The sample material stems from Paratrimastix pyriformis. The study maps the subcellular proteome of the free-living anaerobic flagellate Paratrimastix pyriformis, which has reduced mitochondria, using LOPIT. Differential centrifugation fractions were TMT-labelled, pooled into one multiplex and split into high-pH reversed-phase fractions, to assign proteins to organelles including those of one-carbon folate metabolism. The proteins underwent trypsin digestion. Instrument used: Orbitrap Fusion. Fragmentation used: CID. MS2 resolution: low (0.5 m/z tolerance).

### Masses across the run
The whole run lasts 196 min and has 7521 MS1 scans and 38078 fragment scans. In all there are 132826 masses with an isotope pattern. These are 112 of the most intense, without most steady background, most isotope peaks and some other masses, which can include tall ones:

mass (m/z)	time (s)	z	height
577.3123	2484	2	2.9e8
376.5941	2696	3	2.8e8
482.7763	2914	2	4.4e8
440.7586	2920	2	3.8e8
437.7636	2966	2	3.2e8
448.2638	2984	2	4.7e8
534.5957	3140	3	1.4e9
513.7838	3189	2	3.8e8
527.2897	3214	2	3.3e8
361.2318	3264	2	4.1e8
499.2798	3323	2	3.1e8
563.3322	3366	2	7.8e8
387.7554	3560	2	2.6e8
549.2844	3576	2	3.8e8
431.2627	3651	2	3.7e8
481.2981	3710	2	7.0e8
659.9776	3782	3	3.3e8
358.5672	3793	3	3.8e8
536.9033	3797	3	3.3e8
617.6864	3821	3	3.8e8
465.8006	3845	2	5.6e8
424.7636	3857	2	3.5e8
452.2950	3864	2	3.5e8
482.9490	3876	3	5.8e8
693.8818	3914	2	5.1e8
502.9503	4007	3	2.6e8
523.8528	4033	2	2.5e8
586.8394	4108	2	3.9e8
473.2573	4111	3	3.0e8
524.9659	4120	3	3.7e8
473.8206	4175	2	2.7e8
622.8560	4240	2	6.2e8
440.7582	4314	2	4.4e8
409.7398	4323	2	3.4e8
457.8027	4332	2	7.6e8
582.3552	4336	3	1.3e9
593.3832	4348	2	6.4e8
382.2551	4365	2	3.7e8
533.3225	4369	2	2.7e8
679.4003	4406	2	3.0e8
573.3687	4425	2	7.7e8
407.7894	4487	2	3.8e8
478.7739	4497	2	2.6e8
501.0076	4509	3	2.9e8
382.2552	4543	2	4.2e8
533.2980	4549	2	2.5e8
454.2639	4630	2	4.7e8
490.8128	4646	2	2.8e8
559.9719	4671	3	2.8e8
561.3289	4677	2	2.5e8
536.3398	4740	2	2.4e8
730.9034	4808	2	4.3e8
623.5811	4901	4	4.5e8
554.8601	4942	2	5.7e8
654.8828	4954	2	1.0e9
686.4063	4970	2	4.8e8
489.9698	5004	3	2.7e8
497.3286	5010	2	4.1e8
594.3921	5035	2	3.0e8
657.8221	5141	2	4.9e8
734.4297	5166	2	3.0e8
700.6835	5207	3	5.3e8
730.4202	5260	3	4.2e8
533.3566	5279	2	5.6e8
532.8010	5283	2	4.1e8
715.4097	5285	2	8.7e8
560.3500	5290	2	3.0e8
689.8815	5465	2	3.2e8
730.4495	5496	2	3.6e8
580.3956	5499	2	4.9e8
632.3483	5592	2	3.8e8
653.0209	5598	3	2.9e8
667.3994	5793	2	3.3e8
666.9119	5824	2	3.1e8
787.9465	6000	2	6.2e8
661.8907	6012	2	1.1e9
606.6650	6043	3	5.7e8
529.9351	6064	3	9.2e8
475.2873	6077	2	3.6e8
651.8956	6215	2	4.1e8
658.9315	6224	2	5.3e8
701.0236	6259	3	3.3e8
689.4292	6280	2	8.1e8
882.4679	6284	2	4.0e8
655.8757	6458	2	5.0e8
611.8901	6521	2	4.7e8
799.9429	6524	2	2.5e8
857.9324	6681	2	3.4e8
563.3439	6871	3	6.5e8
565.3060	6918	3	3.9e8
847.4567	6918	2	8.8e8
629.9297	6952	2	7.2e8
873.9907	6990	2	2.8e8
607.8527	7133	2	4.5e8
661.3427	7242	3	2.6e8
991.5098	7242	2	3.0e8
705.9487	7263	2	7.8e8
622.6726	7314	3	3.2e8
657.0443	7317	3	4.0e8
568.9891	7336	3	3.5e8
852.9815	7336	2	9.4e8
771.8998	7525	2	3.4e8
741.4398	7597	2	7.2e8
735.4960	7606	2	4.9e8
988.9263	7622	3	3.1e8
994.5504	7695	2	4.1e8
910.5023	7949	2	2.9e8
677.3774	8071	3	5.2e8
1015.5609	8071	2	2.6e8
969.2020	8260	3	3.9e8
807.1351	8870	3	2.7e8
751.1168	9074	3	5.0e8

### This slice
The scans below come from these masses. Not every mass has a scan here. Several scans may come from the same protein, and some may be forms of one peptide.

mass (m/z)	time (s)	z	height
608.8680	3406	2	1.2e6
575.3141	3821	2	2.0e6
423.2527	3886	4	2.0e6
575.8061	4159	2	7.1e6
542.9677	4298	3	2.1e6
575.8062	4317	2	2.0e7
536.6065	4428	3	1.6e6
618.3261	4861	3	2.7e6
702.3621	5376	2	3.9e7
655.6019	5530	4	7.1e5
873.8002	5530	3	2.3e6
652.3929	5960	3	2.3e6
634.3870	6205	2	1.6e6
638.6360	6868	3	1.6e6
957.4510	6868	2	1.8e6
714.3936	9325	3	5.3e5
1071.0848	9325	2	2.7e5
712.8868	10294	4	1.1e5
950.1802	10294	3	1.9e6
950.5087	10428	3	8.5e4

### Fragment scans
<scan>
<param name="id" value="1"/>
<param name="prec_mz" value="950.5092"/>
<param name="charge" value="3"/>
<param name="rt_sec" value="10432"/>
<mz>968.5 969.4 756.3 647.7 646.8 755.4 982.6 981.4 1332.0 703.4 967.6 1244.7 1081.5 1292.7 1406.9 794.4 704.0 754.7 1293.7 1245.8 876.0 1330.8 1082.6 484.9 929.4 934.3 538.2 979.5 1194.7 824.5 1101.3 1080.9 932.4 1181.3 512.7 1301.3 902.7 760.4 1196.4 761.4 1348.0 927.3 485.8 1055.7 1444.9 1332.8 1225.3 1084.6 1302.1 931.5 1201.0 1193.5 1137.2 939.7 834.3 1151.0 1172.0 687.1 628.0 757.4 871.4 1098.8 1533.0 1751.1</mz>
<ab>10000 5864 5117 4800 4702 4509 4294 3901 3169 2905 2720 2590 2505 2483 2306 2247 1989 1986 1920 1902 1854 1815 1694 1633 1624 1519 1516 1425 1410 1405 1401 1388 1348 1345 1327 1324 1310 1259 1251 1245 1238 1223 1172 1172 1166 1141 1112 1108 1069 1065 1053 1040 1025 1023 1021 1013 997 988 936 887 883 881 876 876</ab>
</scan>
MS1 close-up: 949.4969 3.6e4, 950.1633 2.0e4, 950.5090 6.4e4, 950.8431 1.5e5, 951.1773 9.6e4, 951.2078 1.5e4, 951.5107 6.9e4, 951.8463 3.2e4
Fragment matches: 871.4 y7, 968.5 y8 +P, 484.9 y8^2+, 1081.5 y9 +L, 1244.7 y10 +Y, 1332.0 y11 +S, 1444.9 y12 +I, 755.4 b4, 981.4 b6 +PE, 1193.5 b8 +PD, 1292.7 b9 +V, 646.8 b9^2+, 760.4 b11^2+ +LI, 1151.0 b18^2+, 834.3 b5-H2O, 794.4 b12-H2O^2+, 876.0 b13-H2O^2+, 969.4 y8 isotope, 1082.6 y9 isotope, 1245.8 y10 isotope, 1293.7 b9 isotope, 1332.8 y11 isotope
Likeliest peptide: [+229.1629]-QSFYPEPDVLISYLPLAHVFQ[+0.9840]R [40%] or anything else [60%]
Protein: Long chain acyl-CoA synthetase 7 (PAPYR_4319, A0ABQ8UPX8), if the peptide is right

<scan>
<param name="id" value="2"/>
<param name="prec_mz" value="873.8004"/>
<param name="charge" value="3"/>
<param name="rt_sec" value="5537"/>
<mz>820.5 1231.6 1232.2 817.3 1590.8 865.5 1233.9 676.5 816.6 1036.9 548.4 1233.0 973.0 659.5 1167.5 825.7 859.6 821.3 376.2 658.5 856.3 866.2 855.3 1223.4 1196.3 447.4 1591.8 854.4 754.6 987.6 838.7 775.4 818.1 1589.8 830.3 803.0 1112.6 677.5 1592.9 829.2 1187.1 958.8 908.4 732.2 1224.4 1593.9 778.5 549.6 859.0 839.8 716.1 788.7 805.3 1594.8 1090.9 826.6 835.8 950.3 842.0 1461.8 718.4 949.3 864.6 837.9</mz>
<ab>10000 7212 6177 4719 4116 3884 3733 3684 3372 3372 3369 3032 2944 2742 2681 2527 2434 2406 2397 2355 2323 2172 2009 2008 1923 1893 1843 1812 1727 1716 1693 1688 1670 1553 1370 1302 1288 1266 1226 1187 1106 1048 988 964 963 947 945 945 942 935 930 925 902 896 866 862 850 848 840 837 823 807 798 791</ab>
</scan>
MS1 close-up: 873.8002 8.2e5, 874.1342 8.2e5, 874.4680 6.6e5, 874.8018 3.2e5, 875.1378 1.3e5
Fragment matches: 376.2 y1 +K[+229.1629], 447.4 y2 +A, 548.4 y3 +T, 676.5 y4 +Q, 775.4 y5 +V, 987.6 y7 +DP, 754.6 y9^2+ +YK[+229.1629], 864.6 y11^2+ +GY, 908.4 y12^2+ +S, 1167.5 y16^2+, 805.3 b5, 949.3 b7 +SG, 1112.6 b8 +Y, 817.3 b10^2+ +YK[+229.1629], 1036.9 b14^2+, 865.5 b11-H2O^2+, 658.5 b4 or y4-H2O, 549.6 y3 isotope, 677.5 y4 isotope
Likeliest peptide: [+229.1629]-GPC[+57.0215]NFSGYYK[+229.1629]DPVQTAK[+229.1629] [99%]
Protein: Long chain acyl-CoA synthetase 7 (PAPYR_4319, A0ABQ8UPX8)

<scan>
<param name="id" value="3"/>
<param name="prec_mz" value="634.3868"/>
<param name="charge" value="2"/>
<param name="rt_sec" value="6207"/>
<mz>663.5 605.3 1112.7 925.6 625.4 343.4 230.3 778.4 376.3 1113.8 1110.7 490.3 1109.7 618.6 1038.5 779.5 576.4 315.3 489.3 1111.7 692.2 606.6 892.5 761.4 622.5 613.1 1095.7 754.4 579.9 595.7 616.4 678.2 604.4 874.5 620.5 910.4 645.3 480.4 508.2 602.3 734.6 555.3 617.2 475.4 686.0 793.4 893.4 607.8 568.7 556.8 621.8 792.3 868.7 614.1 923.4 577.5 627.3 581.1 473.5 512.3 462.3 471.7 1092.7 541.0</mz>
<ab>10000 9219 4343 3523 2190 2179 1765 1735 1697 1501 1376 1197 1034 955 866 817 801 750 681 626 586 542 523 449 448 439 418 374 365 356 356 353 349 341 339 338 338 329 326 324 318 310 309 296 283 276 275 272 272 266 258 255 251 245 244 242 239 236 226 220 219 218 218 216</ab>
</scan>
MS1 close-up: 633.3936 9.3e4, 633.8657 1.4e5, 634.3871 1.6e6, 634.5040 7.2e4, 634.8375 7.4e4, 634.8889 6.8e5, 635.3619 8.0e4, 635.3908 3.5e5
Fragment matches: 376.3 y1 +K[+229.1629], 489.3 y2 +L, 576.4 y3 +S, 663.5 y4 +S, 778.4 y5 +D, 925.6 y6 +F, 343.4 b1 +[+229.1629]-L, 490.3 b2 +F, 605.3 b3 +D, 892.5 b6 +SSL, 645.3 y4-H2O, 874.5 b6-H2O, 315.3 a1, 462.3 a2, 625.4 precursor-H2O^2+, 893.4 b6 isotope
Likeliest peptide: [+229.1629]-LFDSSLK[+229.1629] [99%]
Protein: VID27 cytoplasmic protein (PAPYR_9434, A0ABQ8UDZ0)

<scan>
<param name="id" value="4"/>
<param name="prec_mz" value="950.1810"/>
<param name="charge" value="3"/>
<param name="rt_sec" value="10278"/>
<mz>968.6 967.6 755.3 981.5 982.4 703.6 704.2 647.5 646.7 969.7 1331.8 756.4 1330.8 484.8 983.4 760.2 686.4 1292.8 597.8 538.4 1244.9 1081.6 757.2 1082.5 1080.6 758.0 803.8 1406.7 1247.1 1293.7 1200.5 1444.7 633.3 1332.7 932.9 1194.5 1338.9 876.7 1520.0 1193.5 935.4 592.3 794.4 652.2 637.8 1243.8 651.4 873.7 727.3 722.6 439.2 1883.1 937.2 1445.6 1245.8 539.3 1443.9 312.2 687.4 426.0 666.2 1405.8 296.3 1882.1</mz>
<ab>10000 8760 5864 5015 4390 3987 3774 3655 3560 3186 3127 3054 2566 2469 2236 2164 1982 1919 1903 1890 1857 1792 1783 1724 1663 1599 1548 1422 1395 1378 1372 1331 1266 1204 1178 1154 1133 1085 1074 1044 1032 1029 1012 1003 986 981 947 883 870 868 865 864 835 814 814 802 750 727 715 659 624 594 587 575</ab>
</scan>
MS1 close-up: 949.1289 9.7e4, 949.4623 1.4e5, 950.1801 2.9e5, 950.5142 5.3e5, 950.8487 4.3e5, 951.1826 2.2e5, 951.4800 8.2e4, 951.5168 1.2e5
Fragment matches: 686.4 y5, 967.6 y8 +PLA, 1080.6 y9 +L, 1243.8 y10 +Y, 1330.8 y11 +S, 666.2 y11^2+, 1443.9 y12 +I, 722.6 y12^2+, 592.3 b3 +[+229.1629]-QSF, 755.3 b4 +Y, 981.5 b6 +PE, 1193.5 b8 +PD, 1292.8 b9 +V, 646.7 b9^2+, 1405.8 b10 +L, 703.6 b10^2+, 760.2 b11^2+ +I, 803.8 b12^2+ +S, 1882.1 b14 +YL, 1200.5 b19^2+, 794.4 b12-H2O^2+, 727.3 a4, 687.4 y5 isotope, 756.4 b4 isotope, 1293.7 b9 isotope
Likeliest peptide: [+229.1629]-QSFYPEPDVLISYLPLAHVFQR [99%]
Protein: Long chain acyl-CoA synthetase 7 (PAPYR_4319, A0ABQ8UPX8)

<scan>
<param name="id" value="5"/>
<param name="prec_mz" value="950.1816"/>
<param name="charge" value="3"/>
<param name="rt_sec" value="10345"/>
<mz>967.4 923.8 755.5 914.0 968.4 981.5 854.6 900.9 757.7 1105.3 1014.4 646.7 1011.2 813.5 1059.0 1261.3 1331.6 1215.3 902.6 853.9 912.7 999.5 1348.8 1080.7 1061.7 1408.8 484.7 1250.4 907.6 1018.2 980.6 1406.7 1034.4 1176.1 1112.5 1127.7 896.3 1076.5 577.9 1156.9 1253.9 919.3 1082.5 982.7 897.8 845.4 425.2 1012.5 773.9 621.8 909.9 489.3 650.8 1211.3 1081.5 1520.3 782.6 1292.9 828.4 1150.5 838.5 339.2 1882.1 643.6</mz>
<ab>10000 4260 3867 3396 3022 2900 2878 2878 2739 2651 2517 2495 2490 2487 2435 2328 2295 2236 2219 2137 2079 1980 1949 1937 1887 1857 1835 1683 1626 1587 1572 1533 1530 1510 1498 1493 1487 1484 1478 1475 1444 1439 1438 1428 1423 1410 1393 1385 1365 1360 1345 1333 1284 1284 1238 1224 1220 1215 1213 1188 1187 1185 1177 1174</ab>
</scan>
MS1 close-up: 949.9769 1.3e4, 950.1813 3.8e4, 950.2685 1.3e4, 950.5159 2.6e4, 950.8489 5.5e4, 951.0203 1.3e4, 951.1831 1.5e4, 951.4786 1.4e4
The same precursor as scan 4. Recurring here: that scan's b4, b6, b14, y8 and y9.
Fragment matches: 757.7 y6, 967.4 y8 +PL, 484.7 y8^2+, 1080.7 y9 +L, 999.5 y17^2+, 755.5 b4, 981.5 b6 +PE, 1882.1 b14, 1082.5 b17^2+ +PLA, 1150.5 b18^2+ +H, 968.4 y8 isotope, 982.7 b6 isotope
Likeliest peptide: [+229.1629]-QSFYPEPDVLISYLPLAHVFQR [90%]
Protein: Long chain acyl-CoA synthetase 7 (PAPYR_4319, A0ABQ8UPX8)

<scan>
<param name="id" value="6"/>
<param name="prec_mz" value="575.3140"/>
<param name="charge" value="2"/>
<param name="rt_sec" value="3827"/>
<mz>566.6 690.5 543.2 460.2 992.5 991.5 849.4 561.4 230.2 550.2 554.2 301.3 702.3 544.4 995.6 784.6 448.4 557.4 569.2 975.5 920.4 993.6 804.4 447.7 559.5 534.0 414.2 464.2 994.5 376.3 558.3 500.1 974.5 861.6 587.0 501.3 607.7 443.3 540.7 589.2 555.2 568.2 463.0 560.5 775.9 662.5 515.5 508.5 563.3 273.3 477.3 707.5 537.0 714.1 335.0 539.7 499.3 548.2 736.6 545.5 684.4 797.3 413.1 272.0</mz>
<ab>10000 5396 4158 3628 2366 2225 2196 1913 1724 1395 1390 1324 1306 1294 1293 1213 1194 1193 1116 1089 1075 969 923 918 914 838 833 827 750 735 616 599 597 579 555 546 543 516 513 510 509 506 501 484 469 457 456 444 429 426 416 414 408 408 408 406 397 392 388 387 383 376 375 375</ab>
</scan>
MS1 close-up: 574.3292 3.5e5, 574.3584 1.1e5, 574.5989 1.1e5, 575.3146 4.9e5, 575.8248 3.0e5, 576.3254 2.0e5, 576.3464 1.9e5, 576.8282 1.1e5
Fragment matches: 460.2 y4, 589.2 y5 +E, 702.3 y6 +L, 849.4 y7 +F, 301.3 b1 +[+229.1629]-A, 448.4 b2 +F, 561.4 b3 +L, 690.5 b4 +E, 804.4 b5 +N, 861.6 b6 +G, 975.5 b7 +N, 443.3 y4-NH3, 684.4 y6-H2O, 543.2 b3-H2O, 273.3 a1, 566.6 precursor-H2O^2+, 544.4 b3-H2O isotope
Likeliest peptide: [+229.1629]-AFLENGNR [99%]
Protein: Long chain acyl-CoA synthetase 7 (PAPYR_4319, A0ABQ8UPX8)

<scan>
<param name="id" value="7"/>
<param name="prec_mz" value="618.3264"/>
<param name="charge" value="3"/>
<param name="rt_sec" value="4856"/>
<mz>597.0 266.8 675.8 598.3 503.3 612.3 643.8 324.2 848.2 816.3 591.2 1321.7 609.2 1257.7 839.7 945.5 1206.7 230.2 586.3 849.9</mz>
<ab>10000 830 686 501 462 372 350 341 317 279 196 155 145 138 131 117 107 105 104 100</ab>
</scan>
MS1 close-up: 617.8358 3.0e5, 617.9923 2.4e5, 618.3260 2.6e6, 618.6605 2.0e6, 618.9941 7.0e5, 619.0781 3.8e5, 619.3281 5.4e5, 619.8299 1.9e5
Fragment matches: 266.8 y2^2+ +K[+229.1629]R, 324.2 y3^2+ +D, 598.3 y7^2+, 675.8 y9^2+ +VG, 503.3 b3 +[+229.1629]-TGD, 1206.7 b9, 1321.7 b10 +D, 612.3 precursor-H2O^3+
Likeliest peptide: [+229.1629]-TGDVGM[+15.9949]WVDDK[+229.1629]R [90%]
Protein: Long chain acyl-CoA synthetase 7 (PAPYR_4319, A0ABQ8UPX8)

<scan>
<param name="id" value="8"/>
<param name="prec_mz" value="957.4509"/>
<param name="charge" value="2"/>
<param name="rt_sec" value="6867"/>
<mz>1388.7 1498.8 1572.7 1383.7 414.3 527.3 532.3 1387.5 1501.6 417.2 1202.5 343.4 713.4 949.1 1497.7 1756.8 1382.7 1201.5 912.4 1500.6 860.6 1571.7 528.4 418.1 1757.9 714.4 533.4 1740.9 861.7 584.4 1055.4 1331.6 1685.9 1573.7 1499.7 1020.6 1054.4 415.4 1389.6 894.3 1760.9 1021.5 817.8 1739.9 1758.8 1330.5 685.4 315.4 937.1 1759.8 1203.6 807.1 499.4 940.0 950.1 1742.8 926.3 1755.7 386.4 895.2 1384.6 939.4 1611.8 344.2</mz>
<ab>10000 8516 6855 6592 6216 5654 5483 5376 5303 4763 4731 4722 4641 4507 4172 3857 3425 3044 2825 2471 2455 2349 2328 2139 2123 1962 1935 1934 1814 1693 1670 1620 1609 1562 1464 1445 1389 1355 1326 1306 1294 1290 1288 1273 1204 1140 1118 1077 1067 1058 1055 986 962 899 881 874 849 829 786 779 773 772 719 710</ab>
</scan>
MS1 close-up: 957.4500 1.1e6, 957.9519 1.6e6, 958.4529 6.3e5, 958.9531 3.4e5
Fragment matches: 417.2 y3 +LER, 532.3 y4 +D, 894.3 y7 +SC[+57.0215]D, 1054.4 y8 +C[+57.0215], 1201.5 y9 +F, 1330.5 y10 +E, 1387.5 y11 +G, 1500.6 y12 +I, 1571.7 y13 +A, 343.4 b1 +[+229.1629]-L, 414.3 b2 +A, 527.3 b3 +I, 584.4 b4 +G, 713.4 b5 +E, 860.6 b6 +F, 1020.6 b7 +C[+57.0215], 1382.7 b10 +SC[+57.0215]D, 1497.7 b11 +D, 1739.9 b13 +LE, 315.4 a1, 386.4 a2, 499.4 a3, 685.4 a5, 415.4 b2 isotope, 528.4 b3 isotope, 533.4 y4 isotope, 714.4 b5 isotope, 895.2 y7 isotope
Likeliest peptide: [+229.1629]-LAIGEFC[+57.0215]SC[+57.0215]DDLER [99%]
Protein: Long chain acyl-CoA synthetase 7 (PAPYR_4319, A0ABQ8UPX8)

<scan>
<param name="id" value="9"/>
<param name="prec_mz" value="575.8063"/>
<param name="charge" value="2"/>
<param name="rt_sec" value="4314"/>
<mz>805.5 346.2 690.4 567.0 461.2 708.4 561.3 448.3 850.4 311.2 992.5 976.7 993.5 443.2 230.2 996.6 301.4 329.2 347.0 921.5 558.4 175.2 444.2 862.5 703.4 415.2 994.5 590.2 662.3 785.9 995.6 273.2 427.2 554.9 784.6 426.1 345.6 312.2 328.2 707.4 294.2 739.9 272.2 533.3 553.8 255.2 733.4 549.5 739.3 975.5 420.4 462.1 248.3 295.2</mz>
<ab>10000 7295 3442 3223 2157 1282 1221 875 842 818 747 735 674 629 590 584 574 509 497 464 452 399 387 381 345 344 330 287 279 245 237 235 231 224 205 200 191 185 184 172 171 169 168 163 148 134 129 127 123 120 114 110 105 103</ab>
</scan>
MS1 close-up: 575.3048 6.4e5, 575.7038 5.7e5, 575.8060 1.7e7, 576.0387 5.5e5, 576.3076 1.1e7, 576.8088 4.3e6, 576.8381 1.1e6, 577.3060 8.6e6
Compared with scan 6, this peptide measures about 0.98 Da heavier. Recurring here: scan 6's b1, b2, b3 and b4.
Fragment matches: 175.2 y1 +R, 346.2 y3 +GN, 461.2 y4 +N[+0.9840], 590.2 y5 +E, 703.4 y6 +L, 850.4 y7 +F, 301.4 b1 +[+229.1629]-A, 448.3 b2 +F, 561.3 b3 +L, 690.4 b4 +E, 805.5 b5 +N[+0.9840], 862.5 b6 +G, 976.7 b7 +N, 329.2 y3-NH3, 443.2 y4-H2O, 273.2 a1, 567.0 precursor-H2O^2+, 462.1 y4 isotope
Likeliest peptide: [+229.1629]-AFLEN[+0.9840]GNR [99%]
Protein: Long chain acyl-CoA synthetase 7 (PAPYR_4319, A0ABQ8UPX8)

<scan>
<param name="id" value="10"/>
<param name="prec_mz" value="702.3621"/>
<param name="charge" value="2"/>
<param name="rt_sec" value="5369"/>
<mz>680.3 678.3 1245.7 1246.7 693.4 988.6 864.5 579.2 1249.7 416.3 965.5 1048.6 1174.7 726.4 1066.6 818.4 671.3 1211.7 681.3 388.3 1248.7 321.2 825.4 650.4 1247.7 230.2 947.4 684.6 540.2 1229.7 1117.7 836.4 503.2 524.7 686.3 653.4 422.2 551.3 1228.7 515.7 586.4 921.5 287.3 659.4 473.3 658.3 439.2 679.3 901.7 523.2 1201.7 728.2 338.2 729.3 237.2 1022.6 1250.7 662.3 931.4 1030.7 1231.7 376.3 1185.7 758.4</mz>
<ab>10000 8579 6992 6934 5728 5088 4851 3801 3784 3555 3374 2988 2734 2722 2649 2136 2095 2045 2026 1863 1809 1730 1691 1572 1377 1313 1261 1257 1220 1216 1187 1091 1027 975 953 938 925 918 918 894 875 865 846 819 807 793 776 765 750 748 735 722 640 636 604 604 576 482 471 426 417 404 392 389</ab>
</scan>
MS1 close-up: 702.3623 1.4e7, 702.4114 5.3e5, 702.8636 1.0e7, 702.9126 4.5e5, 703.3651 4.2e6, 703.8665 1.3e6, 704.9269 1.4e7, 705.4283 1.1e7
Fragment matches: 338.2 y2 +YR, 439.2 y3 +T, 540.2 y4 +T, 726.4 y5 +W, 825.4 y6 +V, 988.6 y7 +Y, 1117.7 y8 +E, 287.3 b1 +[+229.1629]-G, 416.3 b2 +E, 579.2 b3 +Y, 678.3 b4 +V, 864.5 b5 +W, 965.5 b6 +T, 1066.6 b7 +T, 1229.7 b8 +Y, 321.2 y2-NH3, 422.2 y3-NH3, 523.2 y4-NH3, 1048.6 b7-H2O, 1211.7 b8-H2O, 388.3 a2, 551.3 a3, 1201.7 a8, 693.4 precursor-H2O^2+, 679.3 b4 isotope
Likeliest peptide: [+229.1629]-GEYVWTTYR [99%]
Protein: Long chain acyl-CoA synthetase 7 (PAPYR_4319, A0ABQ8UPX8)

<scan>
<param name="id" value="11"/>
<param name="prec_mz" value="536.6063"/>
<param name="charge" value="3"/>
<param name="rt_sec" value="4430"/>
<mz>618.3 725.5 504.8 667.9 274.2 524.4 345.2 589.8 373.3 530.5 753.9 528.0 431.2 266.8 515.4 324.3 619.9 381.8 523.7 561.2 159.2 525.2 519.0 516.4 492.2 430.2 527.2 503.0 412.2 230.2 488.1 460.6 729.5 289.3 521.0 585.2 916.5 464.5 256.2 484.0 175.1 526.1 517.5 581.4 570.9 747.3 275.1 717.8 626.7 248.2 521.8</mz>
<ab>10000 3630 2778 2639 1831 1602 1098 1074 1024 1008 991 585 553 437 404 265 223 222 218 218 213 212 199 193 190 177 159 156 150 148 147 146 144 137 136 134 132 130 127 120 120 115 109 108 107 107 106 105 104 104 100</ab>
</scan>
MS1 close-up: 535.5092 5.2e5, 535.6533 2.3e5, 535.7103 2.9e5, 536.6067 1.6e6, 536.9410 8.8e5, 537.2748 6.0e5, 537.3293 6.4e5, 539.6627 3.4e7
Fragment matches: 266.8 y2^2+ +K[+229.1629]R, 324.3 y3^2+ +D, 381.8 y4^2+ +D, 431.2 y5^2+ +V, 524.4 y6^2+ +W, 589.8 y7^2+ +M, 618.3 y8^2+ +G, 667.9 y9^2+ +V, 725.5 y10^2+ +D, 753.9 y11^2+ +G, 274.2 b3 +TGD, 373.3 b4 +V, 561.2 b6 +GM, 345.2 a4
Likeliest peptide: TGDVGMWVDDK[+229.1629]R [99%]
Protein: Long chain acyl-CoA synthetase 7 (PAPYR_4319, A0ABQ8UPX8)

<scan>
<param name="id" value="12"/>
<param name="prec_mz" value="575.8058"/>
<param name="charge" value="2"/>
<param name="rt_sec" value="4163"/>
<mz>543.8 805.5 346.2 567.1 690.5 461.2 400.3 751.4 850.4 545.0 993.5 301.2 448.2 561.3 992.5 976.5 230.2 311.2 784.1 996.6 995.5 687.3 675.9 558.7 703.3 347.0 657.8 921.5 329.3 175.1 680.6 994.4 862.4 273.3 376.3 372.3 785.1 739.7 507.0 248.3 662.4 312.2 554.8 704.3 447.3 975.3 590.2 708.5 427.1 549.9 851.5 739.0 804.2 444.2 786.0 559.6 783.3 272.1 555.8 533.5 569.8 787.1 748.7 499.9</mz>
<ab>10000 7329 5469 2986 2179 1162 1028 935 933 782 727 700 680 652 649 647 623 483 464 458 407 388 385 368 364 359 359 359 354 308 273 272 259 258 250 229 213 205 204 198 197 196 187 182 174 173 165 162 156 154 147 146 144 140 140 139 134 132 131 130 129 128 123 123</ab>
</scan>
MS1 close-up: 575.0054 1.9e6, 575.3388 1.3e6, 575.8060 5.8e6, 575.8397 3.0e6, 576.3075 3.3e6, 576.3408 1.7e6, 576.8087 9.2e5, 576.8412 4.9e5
The same precursor as scan 9, but 3 min earlier. The peaks in common include scan 9's b5, b6, b7, y1, y3, y4, y6 and y7.
Fragment matches: 175.1 y1 +R, 346.2 y3 +GN, 461.2 y4 +N[+0.9840], 703.3 y6 +LE, 850.4 y7 +F, 301.2 b1 +[+229.1629]-A, 448.2 b2 +F, 561.3 b3 +L, 690.5 b4 +E, 805.5 b5 +N[+0.9840], 862.4 b6 +G, 976.5 b7 +N, 273.3 a1, 567.1 precursor-H2O^2+, 704.3 y6 isotope, 851.5 y7 isotope
Likeliest peptide: [+229.1629]-AFLEN[+0.9840]GNR [99%]
Protein: Long chain acyl-CoA synthetase 7 (PAPYR_4319, A0ABQ8UPX8)

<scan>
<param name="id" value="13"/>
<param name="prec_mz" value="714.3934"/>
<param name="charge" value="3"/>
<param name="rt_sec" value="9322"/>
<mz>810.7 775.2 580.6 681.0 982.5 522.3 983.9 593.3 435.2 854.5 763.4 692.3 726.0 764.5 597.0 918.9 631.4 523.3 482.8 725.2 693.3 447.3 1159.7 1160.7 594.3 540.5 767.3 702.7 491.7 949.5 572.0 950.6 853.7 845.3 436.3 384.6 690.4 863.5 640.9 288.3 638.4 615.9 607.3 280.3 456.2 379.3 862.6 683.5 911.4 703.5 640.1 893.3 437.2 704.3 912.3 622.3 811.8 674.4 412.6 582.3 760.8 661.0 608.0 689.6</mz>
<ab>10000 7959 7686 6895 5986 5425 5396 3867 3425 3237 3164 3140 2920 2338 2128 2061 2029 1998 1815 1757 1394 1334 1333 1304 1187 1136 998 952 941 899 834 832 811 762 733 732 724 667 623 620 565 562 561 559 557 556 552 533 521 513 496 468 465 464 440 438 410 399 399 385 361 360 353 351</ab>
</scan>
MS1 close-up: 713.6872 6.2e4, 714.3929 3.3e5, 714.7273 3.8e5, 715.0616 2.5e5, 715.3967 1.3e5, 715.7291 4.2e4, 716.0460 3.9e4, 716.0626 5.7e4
Fragment matches: 288.3 y2 +LR, 435.2 y3 +F, 522.3 y4 +S, 593.3 y5 +A, 692.3 y6 +V, 763.4 y7 +A, 862.6 y8 +V, 949.5 y9 +S, 1159.7 y11 +PL, 580.6 y11^2+, 615.9 y12^2+ +A, 767.3 b4, 911.4 b6 +GS, 982.5 b7 +A, 491.7 b7^2+, 540.5 b8^2+ +P, 597.0 b9^2+ +L, 725.2 b12^2+ +SVA, 775.2 b13^2+ +V, 810.7 b14^2+ +A, 983.9 b17^2+ +SFL, 674.4 y6-H2O, 631.4 b10-H2O^2+, 681.0 b11-H2O^2+, 436.3 y3 isotope, 523.3 y4 isotope, 594.3 y5 isotope, 693.3 y6 isotope
Likeliest peptide: [+229.1629]-ITYC[+57.0215]GSAPLSVAVASFLR [99%]
Protein: Long chain acyl-CoA synthetase 7 (PAPYR_4319, A0ABQ8UPX8)

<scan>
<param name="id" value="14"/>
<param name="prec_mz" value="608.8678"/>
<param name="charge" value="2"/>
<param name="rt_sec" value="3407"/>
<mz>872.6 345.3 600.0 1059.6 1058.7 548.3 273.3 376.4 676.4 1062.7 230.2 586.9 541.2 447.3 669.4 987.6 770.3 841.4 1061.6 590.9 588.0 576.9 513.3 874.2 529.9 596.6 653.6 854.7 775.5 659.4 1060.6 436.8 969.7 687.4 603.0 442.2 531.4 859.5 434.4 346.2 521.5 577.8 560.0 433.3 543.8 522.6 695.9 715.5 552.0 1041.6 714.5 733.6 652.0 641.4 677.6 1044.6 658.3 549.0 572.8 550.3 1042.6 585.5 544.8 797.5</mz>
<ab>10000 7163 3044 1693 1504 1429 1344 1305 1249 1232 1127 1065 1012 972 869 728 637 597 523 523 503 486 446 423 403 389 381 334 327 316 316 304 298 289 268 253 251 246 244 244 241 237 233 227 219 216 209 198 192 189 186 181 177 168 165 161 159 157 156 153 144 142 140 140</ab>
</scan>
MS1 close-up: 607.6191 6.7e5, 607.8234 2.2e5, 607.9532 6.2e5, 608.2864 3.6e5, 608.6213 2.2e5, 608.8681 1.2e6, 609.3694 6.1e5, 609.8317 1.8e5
Relative to scan 2, this peptide measures about 1402.66 Da lighter. Shared peaks include scan 2's y1, y2, y3, y4 and y5.
Fragment matches: 376.4 y1 +K[+229.1629], 447.3 y2 +A, 548.3 y3 +T, 676.4 y4 +Q, 775.5 y5 +V, 872.6 y6 +P, 436.8 y6^2+, 345.3 b1 +[+229.1629]-D, 442.2 b2 +P, 541.2 b3 +V, 669.4 b4 +Q, 770.3 b5 +T, 841.4 b6 +A, 531.4 y3-NH3, 659.4 y4-NH3, 513.3 a3, 600.0 precursor-H2O^2+, 677.6 y4 isotope
Likeliest peptide: [+229.1629]-DPVQTAK[+229.1629] [99%]
Protein: Long chain acyl-CoA synthetase 7 (PAPYR_4319, A0ABQ8UPX8)

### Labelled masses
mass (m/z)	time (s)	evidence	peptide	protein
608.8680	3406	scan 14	[+229.1629]-DPVQTAK[+229.1629]	Long chain acyl-CoA synthetase 7 (A0ABQ8UPX8)
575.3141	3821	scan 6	[+229.1629]-AFLENGNR	Long chain acyl-CoA synthetase 7 (A0ABQ8UPX8)
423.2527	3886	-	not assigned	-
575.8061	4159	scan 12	[+229.1629]-AFLEN[+0.9840]GNR	Long chain acyl-CoA synthetase 7 (A0ABQ8UPX8)
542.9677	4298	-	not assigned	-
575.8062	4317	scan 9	[+229.1629]-AFLEN[+0.9840]GNR	Long chain acyl-CoA synthetase 7 (A0ABQ8UPX8)
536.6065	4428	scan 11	TGDVGMWVDDK[+229.1629]R	Long chain acyl-CoA synthetase 7 (A0ABQ8UPX8)
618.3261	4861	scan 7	[+229.1629]-TGDVGM[+15.9949]WVDDK[+229.1629]R	Long chain acyl-CoA synthetase 7 (A0ABQ8UPX8)
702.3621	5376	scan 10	[+229.1629]-GEYVWTTYR	Long chain acyl-CoA synthetase 7 (A0ABQ8UPX8)
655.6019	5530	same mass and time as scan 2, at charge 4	[+229.1629]-GPC[+57.0215]NFSGYYK[+229.1629]DPVQTAK[+229.1629]	Long chain acyl-CoA synthetase 7 (A0ABQ8UPX8)
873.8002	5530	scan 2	[+229.1629]-GPC[+57.0215]NFSGYYK[+229.1629]DPVQTAK[+229.1629]	Long chain acyl-CoA synthetase 7 (A0ABQ8UPX8)
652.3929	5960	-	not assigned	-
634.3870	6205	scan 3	[+229.1629]-LFDSSLK[+229.1629]	VID27 cytoplasmic protein (A0ABQ8UDZ0)
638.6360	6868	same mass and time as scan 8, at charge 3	[+229.1629]-LAIGEFC[+57.0215]SC[+57.0215]DDLER	Long chain acyl-CoA synthetase 7 (A0ABQ8UPX8)
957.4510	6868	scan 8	[+229.1629]-LAIGEFC[+57.0215]SC[+57.0215]DDLER	Long chain acyl-CoA synthetase 7 (A0ABQ8UPX8)
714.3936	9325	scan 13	[+229.1629]-ITYC[+57.0215]GSAPLSVAVASFLR	Long chain acyl-CoA synthetase 7 (A0ABQ8UPX8)
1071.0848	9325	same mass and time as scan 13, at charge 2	[+229.1629]-ITYC[+57.0215]GSAPLSVAVASFLR	Long chain acyl-CoA synthetase 7 (A0ABQ8UPX8)
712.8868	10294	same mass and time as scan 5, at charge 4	[+229.1629]-QSFYPEPDVLISYLPLAHVFQR	Long chain acyl-CoA synthetase 7 (A0ABQ8UPX8)
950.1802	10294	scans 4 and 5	[+229.1629]-QSFYPEPDVLISYLPLAHVFQR	Long chain acyl-CoA synthetase 7 (A0ABQ8UPX8)
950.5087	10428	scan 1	[+229.1629]-QSFYPEPDVLISYLPLAHVFQ[+0.9840]R (only a guess)	Long chain acyl-CoA synthetase 7 (A0ABQ8UPX8), if the peptide is right

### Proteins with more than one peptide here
- Scans 2, 4, 5, 6, 7, 8, 9, 10, 11, 12, 13 and 14: 8 peptides of Long chain acyl-CoA synthetase 7 (PAPYR_4319, A0ABQ8UPX8). These scans cover residues 103-119, 342-363, 465-482, 549-565, 575-586 and 599-612 of its 619 residues. Scan 1 may belong here too.